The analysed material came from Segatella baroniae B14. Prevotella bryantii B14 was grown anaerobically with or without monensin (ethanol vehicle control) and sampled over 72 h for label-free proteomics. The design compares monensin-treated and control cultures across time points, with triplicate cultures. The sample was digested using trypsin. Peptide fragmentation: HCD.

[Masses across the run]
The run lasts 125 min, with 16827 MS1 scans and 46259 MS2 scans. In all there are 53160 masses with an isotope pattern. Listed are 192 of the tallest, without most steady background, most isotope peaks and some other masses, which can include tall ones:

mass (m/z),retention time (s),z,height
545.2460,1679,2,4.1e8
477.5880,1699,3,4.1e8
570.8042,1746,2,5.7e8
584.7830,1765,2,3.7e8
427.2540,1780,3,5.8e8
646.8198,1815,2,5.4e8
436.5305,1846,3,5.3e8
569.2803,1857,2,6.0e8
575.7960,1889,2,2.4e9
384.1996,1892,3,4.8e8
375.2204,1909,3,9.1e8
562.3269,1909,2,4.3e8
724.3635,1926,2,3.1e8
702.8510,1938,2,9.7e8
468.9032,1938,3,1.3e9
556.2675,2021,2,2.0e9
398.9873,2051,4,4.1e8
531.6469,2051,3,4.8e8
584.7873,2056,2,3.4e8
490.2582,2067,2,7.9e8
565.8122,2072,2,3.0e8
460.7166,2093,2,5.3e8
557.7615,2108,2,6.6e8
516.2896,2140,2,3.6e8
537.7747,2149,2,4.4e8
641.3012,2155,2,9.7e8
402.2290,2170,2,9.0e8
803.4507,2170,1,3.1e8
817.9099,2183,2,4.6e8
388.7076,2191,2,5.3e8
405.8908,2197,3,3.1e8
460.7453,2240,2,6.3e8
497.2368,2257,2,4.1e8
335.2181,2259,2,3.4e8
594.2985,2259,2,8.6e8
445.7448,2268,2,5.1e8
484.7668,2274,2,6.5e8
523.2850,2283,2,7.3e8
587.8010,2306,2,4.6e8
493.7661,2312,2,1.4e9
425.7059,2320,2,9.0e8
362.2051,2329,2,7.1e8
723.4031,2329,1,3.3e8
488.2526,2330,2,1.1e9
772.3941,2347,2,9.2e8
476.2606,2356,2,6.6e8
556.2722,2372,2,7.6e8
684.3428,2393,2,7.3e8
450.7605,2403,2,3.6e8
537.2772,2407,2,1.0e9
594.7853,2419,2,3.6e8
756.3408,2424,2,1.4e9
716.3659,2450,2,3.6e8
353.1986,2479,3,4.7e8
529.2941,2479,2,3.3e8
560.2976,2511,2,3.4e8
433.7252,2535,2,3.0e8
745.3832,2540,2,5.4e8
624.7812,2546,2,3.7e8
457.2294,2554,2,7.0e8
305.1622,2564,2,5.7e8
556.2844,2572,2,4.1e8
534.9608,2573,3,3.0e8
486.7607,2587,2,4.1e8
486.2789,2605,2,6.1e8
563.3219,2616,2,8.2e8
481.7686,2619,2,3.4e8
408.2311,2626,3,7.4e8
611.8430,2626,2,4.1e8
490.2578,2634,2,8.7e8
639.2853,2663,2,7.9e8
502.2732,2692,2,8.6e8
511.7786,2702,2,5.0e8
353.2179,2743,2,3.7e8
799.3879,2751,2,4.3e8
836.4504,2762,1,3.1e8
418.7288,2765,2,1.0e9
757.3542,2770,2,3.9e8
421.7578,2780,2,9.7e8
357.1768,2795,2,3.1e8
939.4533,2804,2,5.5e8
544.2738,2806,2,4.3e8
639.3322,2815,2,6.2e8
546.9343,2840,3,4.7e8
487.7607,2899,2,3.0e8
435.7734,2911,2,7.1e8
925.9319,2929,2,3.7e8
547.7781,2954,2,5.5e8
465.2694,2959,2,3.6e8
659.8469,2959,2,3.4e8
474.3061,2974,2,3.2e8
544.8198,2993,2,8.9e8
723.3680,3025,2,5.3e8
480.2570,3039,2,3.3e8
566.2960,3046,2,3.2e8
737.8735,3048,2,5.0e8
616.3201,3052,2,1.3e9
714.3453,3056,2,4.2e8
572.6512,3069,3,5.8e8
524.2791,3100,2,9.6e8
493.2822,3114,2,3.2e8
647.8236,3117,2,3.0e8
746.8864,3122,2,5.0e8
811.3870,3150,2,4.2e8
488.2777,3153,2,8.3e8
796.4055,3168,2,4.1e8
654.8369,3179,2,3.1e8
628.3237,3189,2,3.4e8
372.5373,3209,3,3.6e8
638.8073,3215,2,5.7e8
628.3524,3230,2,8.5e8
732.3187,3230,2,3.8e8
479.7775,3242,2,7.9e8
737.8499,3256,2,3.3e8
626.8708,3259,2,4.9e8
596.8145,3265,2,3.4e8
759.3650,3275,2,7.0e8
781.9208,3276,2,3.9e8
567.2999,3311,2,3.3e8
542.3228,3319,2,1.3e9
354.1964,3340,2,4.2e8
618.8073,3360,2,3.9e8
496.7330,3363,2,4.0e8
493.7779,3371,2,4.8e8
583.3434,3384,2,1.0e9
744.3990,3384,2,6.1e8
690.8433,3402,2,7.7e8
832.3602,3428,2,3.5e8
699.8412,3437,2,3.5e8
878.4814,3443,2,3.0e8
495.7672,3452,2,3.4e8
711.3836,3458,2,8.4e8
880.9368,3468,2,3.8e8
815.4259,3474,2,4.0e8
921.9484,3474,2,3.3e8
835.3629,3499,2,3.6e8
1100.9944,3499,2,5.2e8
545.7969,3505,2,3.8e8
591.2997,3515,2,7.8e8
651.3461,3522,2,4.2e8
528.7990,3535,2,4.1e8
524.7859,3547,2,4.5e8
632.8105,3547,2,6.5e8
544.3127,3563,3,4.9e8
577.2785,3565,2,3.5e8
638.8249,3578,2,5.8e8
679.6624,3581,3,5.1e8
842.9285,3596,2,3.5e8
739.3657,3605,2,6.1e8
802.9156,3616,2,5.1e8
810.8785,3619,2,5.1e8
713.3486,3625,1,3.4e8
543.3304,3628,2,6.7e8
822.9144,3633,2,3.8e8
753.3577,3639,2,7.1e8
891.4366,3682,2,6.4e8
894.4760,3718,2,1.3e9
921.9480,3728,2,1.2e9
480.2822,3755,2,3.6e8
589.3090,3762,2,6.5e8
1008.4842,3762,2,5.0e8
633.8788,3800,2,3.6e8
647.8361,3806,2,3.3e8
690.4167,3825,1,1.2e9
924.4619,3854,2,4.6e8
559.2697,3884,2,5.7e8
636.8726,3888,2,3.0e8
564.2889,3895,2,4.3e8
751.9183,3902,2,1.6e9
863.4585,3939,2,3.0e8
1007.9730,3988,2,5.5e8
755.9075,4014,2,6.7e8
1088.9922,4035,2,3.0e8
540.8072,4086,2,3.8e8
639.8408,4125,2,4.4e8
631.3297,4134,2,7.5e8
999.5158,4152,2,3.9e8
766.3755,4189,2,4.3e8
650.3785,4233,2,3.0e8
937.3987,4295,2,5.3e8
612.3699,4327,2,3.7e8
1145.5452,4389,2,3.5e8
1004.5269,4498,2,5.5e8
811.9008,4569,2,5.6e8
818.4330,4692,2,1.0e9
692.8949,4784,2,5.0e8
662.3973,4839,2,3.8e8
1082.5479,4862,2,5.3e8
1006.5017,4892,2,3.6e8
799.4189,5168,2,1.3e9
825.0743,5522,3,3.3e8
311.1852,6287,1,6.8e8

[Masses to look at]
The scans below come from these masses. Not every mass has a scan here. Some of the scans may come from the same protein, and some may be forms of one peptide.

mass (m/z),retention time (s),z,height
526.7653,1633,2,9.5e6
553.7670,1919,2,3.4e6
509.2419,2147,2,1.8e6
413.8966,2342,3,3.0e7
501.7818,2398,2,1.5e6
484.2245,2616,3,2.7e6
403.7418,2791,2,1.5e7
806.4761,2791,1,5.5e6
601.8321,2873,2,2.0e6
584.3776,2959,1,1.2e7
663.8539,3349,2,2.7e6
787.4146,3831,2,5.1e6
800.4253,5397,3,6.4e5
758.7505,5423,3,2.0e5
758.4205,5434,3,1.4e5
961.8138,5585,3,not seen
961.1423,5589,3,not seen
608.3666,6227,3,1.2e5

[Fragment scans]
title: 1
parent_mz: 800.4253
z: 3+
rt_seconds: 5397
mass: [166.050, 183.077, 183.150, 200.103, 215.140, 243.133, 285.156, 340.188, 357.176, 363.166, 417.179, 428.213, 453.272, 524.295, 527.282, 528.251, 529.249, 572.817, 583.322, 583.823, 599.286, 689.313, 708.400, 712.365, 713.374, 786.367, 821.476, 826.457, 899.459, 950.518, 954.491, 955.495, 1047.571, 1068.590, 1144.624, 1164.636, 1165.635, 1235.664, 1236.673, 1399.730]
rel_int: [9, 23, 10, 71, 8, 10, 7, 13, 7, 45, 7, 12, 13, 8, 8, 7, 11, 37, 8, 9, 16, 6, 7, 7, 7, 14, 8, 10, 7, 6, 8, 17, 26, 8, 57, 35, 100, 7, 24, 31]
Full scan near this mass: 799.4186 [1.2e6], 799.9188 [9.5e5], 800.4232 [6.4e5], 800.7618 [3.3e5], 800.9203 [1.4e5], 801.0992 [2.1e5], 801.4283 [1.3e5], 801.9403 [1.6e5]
Annotation:
* 1144.62 = y10
* 572.82 = y10^2
* 1047.57 = y9
* 340.19 = internal PEL
* 428.21 = b4
* 243.13 = b2
* 215.14 = a2
* 527.28 = b5
* 821.48 = y7
* 285.16 = internal NAV
* 357.18 = b3
* 950.52 = y8
* 689.31 = internal PELYAD
Candidate peptides:
- IENAVLSALENTPPELYADIVK: 0.90
Likely interfering peptide: AQYAPIELIASYMK, charge 2, m/z 799.42; its peaks: b2 200.10, b3 363.17, y4 528.25, y5 599.29, y6 712.37, y8 954.49, y10 1164.64, y11 1235.66

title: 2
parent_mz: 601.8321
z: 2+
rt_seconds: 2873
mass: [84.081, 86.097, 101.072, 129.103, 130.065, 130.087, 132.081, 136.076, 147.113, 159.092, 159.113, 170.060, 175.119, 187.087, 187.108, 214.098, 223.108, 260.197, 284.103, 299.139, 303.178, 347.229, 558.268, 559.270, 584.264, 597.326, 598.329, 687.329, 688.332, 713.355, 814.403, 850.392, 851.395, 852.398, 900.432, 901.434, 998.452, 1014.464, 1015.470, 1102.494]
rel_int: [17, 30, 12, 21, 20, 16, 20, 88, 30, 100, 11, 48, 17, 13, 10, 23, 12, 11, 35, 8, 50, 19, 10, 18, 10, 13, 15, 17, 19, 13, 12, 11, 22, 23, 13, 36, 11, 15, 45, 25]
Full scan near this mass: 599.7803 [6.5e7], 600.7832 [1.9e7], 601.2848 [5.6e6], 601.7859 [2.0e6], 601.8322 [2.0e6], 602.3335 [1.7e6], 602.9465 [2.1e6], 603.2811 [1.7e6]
Annotation:
* 86.10 = imm. L/I
* 147.11 = y1
* 129.10 = y1-18
* 84.08 = imm. K-17
* 130.09 = y1-17
* 101.07 = imm. Q
Candidate peptides:
- LSQQQMLQVK: 0.60

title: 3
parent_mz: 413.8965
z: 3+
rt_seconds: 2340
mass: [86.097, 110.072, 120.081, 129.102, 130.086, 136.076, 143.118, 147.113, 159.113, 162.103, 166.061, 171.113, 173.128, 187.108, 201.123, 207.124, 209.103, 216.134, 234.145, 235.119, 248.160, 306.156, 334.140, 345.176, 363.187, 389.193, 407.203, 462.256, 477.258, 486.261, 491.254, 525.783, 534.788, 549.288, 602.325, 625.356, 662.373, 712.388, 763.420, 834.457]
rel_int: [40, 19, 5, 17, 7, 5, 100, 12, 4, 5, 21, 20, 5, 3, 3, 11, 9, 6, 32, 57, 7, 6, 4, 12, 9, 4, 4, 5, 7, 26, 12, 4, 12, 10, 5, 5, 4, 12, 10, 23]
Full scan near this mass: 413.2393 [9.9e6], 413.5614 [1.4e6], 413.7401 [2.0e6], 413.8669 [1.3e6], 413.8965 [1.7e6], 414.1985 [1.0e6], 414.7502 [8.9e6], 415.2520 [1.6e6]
Annotation: nothing assigned
Candidate peptides: unknown

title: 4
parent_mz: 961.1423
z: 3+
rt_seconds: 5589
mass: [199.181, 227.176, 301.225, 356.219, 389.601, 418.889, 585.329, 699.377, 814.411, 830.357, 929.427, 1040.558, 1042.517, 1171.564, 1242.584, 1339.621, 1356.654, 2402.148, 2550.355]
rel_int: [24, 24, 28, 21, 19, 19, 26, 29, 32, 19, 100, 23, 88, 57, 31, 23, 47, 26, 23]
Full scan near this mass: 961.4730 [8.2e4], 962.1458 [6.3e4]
Annotation:
* 929.43 = y8
* 1042.52 = y9
* 1171.56 = y10
* 1356.65 = y12
* 814.41 = y7
* 1242.58 = y11
* 699.38 = y6
* 585.33 = y5
* 199.18 = a2
* 227.18 = b2
* 1339.62 = y12-17
* 1040.56 = b9
* 356.22 = b3
Candidate peptides:
- LLEMPLTELEENINAELDDNPALER: 0.90

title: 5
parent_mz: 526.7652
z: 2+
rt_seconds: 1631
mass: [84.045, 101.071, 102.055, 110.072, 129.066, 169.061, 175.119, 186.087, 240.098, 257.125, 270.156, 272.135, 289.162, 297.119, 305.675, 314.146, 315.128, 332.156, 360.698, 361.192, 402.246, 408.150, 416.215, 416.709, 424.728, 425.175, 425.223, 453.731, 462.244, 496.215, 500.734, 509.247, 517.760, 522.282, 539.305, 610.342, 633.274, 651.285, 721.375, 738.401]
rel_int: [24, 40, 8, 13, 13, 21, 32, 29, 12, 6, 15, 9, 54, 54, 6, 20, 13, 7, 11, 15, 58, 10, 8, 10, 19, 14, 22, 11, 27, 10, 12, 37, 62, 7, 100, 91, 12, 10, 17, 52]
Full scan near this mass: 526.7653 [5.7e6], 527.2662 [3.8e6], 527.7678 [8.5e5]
Annotation:
* 517.76 = precursor-18^2
* 175.12 = y1
Candidate peptides:
- TGFPTDKMR: 0.25

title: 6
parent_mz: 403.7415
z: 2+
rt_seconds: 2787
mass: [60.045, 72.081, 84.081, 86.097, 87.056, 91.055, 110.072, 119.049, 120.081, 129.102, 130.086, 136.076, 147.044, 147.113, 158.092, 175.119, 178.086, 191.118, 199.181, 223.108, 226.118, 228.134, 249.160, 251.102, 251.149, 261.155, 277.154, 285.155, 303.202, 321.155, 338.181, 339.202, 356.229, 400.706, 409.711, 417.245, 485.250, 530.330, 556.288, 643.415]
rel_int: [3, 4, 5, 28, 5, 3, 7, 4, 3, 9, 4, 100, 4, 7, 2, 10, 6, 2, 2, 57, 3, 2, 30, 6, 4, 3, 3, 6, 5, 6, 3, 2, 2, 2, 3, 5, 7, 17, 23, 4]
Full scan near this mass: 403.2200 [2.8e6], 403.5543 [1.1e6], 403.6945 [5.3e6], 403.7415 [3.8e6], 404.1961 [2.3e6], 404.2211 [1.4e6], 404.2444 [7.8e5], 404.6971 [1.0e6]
Annotation:
* 136.08 = imm. Y
* 249.16 = a2
* 86.10 = imm. L/I
* 530.33 = y5
* 129.10 = y1-18
* 147.11 = y1
* 285.16 = internal LNG
* 84.08 = imm. K-17
* 417.25 = y4
* 87.06 = imm. N
* 303.20 = y3
* 72.08 = imm. V
* 643.42 = y6
* 130.09 = y1-17
* 277.15 = b2
* 228.13 = internal LN
Candidate peptides:
- YILNGVK: 0.99

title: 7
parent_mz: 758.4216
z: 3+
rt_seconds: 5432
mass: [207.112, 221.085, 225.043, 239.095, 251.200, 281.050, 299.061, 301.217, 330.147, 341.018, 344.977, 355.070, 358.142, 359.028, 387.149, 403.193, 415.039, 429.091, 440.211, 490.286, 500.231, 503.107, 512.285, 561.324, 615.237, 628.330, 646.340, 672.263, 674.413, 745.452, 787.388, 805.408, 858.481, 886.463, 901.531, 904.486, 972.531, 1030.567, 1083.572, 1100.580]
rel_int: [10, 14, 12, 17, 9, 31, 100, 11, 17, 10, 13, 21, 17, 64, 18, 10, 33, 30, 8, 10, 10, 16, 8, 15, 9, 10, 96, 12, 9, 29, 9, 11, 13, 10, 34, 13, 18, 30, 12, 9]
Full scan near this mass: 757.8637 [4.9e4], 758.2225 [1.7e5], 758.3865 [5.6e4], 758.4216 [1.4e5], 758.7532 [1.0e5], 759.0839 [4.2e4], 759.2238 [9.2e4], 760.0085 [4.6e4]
Annotation:
* 646.34 = y6
* 972.53 = y9
* 387.15 = internal PSSD
* 904.49 = b9
* 858.48 = y8
* 1083.57 = y10-17
* 805.41 = b8
* 886.46 = b9-18
* 500.23 = internal PSSDL
* 207.11 = a2
* 403.19 = b4-18
* 628.33 = y6-18
* 787.39 = b8-18
* 1100.58 = y10
Candidate peptides:
- YASVGDVIVVAVQNVIPSSDLK: 0.90

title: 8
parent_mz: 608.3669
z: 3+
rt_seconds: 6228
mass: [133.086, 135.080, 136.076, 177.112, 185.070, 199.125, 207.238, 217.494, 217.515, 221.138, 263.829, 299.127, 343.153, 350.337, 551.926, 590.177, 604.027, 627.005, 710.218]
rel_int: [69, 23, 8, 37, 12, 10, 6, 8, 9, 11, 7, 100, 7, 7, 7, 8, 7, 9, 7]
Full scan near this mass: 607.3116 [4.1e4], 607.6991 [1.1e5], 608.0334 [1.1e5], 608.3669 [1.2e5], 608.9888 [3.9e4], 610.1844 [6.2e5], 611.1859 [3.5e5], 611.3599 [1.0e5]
Annotation: nothing assigned
Candidate peptides: unknown

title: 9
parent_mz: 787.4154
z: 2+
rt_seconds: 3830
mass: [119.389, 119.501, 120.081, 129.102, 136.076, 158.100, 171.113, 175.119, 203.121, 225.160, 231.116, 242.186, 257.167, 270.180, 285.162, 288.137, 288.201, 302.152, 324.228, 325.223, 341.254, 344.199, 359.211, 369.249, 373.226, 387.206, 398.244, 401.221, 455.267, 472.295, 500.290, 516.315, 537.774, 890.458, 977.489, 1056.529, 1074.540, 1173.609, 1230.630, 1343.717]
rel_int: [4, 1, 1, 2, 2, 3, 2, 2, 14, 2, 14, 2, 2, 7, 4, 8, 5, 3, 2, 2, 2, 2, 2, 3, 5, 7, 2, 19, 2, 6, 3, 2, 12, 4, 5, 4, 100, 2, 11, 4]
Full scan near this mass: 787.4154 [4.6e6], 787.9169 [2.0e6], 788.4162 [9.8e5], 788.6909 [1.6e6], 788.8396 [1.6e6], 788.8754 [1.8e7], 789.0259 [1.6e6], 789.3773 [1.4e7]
Annotation:
* 1074.54 = y10
* 401.22 = b4
* 203.12 = a2
* 231.12 = b2
* 537.77 = y10^2
* 1230.63 = y12
* 270.18 = internal VIG
* 472.30 = a5
* 373.23 = a4
* 288.20 = y2
* 977.49 = y9
* 890.46 = y8
* 1056.53 = y10-18
* 1343.72 = y13
* 500.29 = b5
* 369.25 = internal VIGV
* 344.20 = b3
* 1173.61 = y11
* 175.12 = y1
* 171.11 = internal IG
* 516.32 = y4
Candidate peptides:
- MVIGVPSGSTEVELR: 0.99

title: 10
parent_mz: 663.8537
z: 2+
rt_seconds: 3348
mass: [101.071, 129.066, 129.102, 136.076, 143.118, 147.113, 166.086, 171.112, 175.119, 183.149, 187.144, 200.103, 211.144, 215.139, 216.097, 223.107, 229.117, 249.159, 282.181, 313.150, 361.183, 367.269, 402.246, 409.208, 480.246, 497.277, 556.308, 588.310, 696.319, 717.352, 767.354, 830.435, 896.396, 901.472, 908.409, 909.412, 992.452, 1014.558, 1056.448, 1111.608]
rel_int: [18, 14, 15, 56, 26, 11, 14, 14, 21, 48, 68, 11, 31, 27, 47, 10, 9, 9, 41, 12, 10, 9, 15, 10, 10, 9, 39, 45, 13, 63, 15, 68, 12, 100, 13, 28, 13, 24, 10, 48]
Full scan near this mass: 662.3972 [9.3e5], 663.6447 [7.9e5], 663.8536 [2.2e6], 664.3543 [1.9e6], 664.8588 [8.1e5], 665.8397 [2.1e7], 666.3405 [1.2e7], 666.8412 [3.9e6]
Annotation:
* 901.47 = y9
* 830.44 = y8
* 717.35 = y7
* 1111.61 = y11
* 183.15 = internal PL-28
* 216.10 = b2
* 588.31 = y6
* 282.18 = internal PLA
* 556.31 = y11^2
* 211.14 = internal PL
* 143.12 = internal GI-28
* 1014.56 = y10
* 175.12 = y1
* 402.25 = y4
* 171.11 = internal GI
* 313.15 = b3
* 409.21 = b4-17
* 480.25 = b5-17
Candidate peptides:
- TNPLAIEGEGGIR: 0.99

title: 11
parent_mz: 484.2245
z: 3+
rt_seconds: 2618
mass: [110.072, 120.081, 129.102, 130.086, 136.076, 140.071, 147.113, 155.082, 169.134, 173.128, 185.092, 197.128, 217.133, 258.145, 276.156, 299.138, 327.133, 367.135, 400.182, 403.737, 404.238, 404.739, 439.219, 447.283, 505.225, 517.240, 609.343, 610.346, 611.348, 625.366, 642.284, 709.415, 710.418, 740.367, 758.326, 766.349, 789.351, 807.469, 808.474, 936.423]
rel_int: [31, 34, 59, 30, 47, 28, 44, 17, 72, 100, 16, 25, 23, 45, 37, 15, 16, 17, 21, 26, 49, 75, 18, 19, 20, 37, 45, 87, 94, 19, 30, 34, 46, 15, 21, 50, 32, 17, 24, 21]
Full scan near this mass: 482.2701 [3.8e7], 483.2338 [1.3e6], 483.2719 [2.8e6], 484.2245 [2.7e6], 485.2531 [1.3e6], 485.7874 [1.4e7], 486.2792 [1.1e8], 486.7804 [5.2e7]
Annotation:
* 129.10 = y1-18
* 258.15 = y2-18
* 147.11 = y1
* 517.24 = y8^2
* 276.16 = y2
* 120.08 = imm. F
* 789.35 = y6
* 110.07 = imm. H
* 130.09 = y1-17
* 642.28 = y5
* 758.33 = internal PFFHND
* 936.42 = y7
* 400.18 = b4-18
* 505.23 = y4
* 367.14 = internal HND
* 299.14 = b3-18
Candidate peptides:
- QTSTPFFHNDEK: 0.99

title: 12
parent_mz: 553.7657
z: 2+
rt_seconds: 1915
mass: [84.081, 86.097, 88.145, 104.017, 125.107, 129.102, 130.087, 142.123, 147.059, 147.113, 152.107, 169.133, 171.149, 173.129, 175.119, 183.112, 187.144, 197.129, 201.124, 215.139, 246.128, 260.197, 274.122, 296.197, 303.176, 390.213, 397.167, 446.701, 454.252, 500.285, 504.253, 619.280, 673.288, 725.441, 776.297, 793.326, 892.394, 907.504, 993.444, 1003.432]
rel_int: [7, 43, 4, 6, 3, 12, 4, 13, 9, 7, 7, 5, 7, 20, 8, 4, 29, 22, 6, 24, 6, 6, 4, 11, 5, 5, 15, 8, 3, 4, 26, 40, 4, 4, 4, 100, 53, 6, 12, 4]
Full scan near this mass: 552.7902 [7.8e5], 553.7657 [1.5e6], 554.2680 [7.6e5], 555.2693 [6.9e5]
Annotation:
* 793.33 = y7
* 892.39 = y8
* 86.10 = imm. L/I
* 619.28 = y6
* 187.14 = a2
* 504.25 = y5
* 215.14 = b2
* 197.13 = b2-18
* 173.13 = internal TV-28
* 397.17 = y7^2
* 993.44 = y9
* 296.20 = b3-18
* 446.70 = y8^2
* 175.12 = y1
* 201.12 = internal TV
* 246.13 = internal VC(pam)-28
* 390.21 = y4
* 303.18 = y3
* 274.12 = internal VC(pam)
* 776.30 = y7-17
* 183.11 = internal TV-18
Candidate peptides:
- LTVC(pam)DNSGAR: 0.90

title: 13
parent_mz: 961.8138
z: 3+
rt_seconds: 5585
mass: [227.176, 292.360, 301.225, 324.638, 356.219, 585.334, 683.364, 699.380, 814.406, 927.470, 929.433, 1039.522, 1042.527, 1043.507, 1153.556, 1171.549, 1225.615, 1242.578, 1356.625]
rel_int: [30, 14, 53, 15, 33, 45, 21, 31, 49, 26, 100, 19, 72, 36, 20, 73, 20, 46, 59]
Annotation:
* 929.43 = y8
* 1171.55 = y10
* 1042.53 = y9
* 1356.63 = y12
* 814.41 = y7
* 1242.58 = y11
* 585.33 = y5
* 356.22 = b3
* 699.38 = y6
* 227.18 = b2
* 927.47 = b8
* 683.36 = internal PLTELE
* 1153.56 = y10-18
Candidate peptides:
- LLEMPLTELEENINAELDDNPALER picked at isotope +2: 0.90

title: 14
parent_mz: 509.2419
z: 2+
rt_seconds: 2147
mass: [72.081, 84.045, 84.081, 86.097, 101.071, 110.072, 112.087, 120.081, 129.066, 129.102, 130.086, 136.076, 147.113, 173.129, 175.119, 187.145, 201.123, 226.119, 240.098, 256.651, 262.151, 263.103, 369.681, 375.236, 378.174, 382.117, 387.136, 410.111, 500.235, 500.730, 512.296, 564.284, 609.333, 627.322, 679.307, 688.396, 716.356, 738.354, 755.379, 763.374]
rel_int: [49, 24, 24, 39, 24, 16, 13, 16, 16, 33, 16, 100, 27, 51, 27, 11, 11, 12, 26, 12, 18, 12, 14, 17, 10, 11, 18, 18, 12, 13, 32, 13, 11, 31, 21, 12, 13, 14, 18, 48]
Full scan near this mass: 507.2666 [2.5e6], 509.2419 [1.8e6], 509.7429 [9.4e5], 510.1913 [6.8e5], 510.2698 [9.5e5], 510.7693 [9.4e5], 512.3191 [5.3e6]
Annotation:
* 72.08 = imm. V
* 175.12 = y1
* 84.05 = imm. E-18
* 500.73 = precursor-17^2
* 716.36 = y6
* 112.09 = imm. R-17
* 500.24 = b5
Candidate peptides:
- SDVPTVEDR: 0.40

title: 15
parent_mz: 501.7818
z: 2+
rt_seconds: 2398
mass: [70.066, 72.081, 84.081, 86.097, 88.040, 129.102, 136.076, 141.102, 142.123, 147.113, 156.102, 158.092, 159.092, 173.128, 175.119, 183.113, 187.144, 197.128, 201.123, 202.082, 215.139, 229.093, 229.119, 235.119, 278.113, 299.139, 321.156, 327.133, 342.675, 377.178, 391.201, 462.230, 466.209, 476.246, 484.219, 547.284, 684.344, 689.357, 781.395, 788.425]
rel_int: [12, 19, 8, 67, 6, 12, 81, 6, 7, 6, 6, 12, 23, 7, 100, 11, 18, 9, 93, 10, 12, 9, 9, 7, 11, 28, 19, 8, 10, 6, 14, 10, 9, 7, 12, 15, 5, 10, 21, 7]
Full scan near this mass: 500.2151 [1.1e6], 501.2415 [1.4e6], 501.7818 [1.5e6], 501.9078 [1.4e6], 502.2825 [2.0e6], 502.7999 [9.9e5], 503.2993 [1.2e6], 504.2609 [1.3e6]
Annotation:
* 86.10 = imm. L/I
* 72.08 = imm. V
* 187.14 = a2
* 215.14 = b2
* 129.10 = y1-18
* 689.36 = y6
* 462.23 = y4
* 197.13 = b2-18
* 84.08 = imm. K-17
* 788.43 = y7
* 147.11 = y1
Candidate peptides:
- ITVNISNNK: 0.99
Likely interfering peptide: DLYNNTPHAVSDR, charge 3, m/z 501.24; its peaks: y1 175.12, b2 229.12, y3 377.18, y4 476.25, y5 547.28, y6 684.34, y7 781.40

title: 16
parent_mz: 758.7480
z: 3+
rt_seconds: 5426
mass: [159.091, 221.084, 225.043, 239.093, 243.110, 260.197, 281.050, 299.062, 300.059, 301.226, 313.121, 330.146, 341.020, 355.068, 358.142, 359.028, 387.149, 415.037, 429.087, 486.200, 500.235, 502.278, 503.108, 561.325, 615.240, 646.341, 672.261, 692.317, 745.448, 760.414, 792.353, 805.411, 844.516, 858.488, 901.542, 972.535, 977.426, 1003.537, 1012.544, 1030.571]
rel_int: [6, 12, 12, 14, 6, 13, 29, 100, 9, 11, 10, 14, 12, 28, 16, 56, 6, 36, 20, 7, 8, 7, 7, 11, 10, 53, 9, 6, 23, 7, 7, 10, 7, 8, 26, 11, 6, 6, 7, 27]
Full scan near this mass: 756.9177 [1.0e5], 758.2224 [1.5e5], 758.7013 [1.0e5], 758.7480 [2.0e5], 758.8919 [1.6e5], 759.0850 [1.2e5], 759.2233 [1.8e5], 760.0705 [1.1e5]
Annotation:
* 646.34 = y6
* 260.20 = y2
* 972.54 = y9
* 805.41 = b8
* 858.49 = y8
* 1003.54 = b10
* 692.32 = b7
Candidate peptides:
- YASVGDVIVVAVQNVIPSSDLK picked at isotope +1: 0.75
- YASVGDVIVVAVQ(deam)NVIPSSDLK: 0.15

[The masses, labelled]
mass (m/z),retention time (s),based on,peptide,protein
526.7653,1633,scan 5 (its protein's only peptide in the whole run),TGFPTDKMR (only a guess),"aroB, if the peptide is right (rests on one peptide)"
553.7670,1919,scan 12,LTVC(pam)DNSGAR,rplN
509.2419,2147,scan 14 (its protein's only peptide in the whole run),SDVPTVEDR (only a guess),"ABC transporter, ATP-binding protein (D8DYM8), if the peptide is right (rests on one peptide)"
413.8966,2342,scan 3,unknown,-
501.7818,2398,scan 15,ITVNISNNK,Uncharacterized protein (D8DVI2)
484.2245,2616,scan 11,QTSTPFFHNDEK,Uncharacterized protein (D8DVI2)
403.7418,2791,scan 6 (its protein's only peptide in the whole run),YILNGVK,Putative lipoprotein (D8DUF6) (rests on one peptide)
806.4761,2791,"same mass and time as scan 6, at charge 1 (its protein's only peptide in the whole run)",YILNGVK,Putative lipoprotein (D8DUF6) (rests on one peptide)
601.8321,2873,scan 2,LSQQQMLQVK (uncertain),"rpoN, if the peptide is right"
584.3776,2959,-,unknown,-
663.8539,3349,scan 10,TNPLAIEGEGGIR,Uncharacterized protein (D8DVI2)
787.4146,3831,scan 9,MVIGVPSGSTEVELR,mreB
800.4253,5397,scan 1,IENAVLSALENTPPELYADIVK,mreB
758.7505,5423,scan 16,YASVGDVIVVAVQNVIPSSDLK picked at isotope +1 (uncertain),rplN
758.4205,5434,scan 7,YASVGDVIVVAVQNVIPSSDLK,rplN
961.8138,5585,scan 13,LLEMPLTELEENINAELDDNPALER picked at isotope +2,rpoN
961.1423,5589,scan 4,LLEMPLTELEENINAELDDNPALER,rpoN
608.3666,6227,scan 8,unknown,-

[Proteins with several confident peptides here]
- Scans 1 and 9: 2 peptides of Cell shape-determining protein MreB (mreB, D8DZZ5, Segatella baroniae). These scans cover residues 103-117 and 263-284 of its 340 residues.
- Scans 7, 12 and 16: 2 peptides of Large ribosomal subunit protein uL14 (rplN, D8E051, Segatella baroniae). These scans cover residues 8-17 and 32-53 of its 121 residues.
- Scans 10, 11 and 15: 3 peptides of Uncharacterized protein (PBR_2460, D8DVI2, Segatella baroniae). These scans cover residues 288-300, 443-454 and 458-466 of its 483 residues.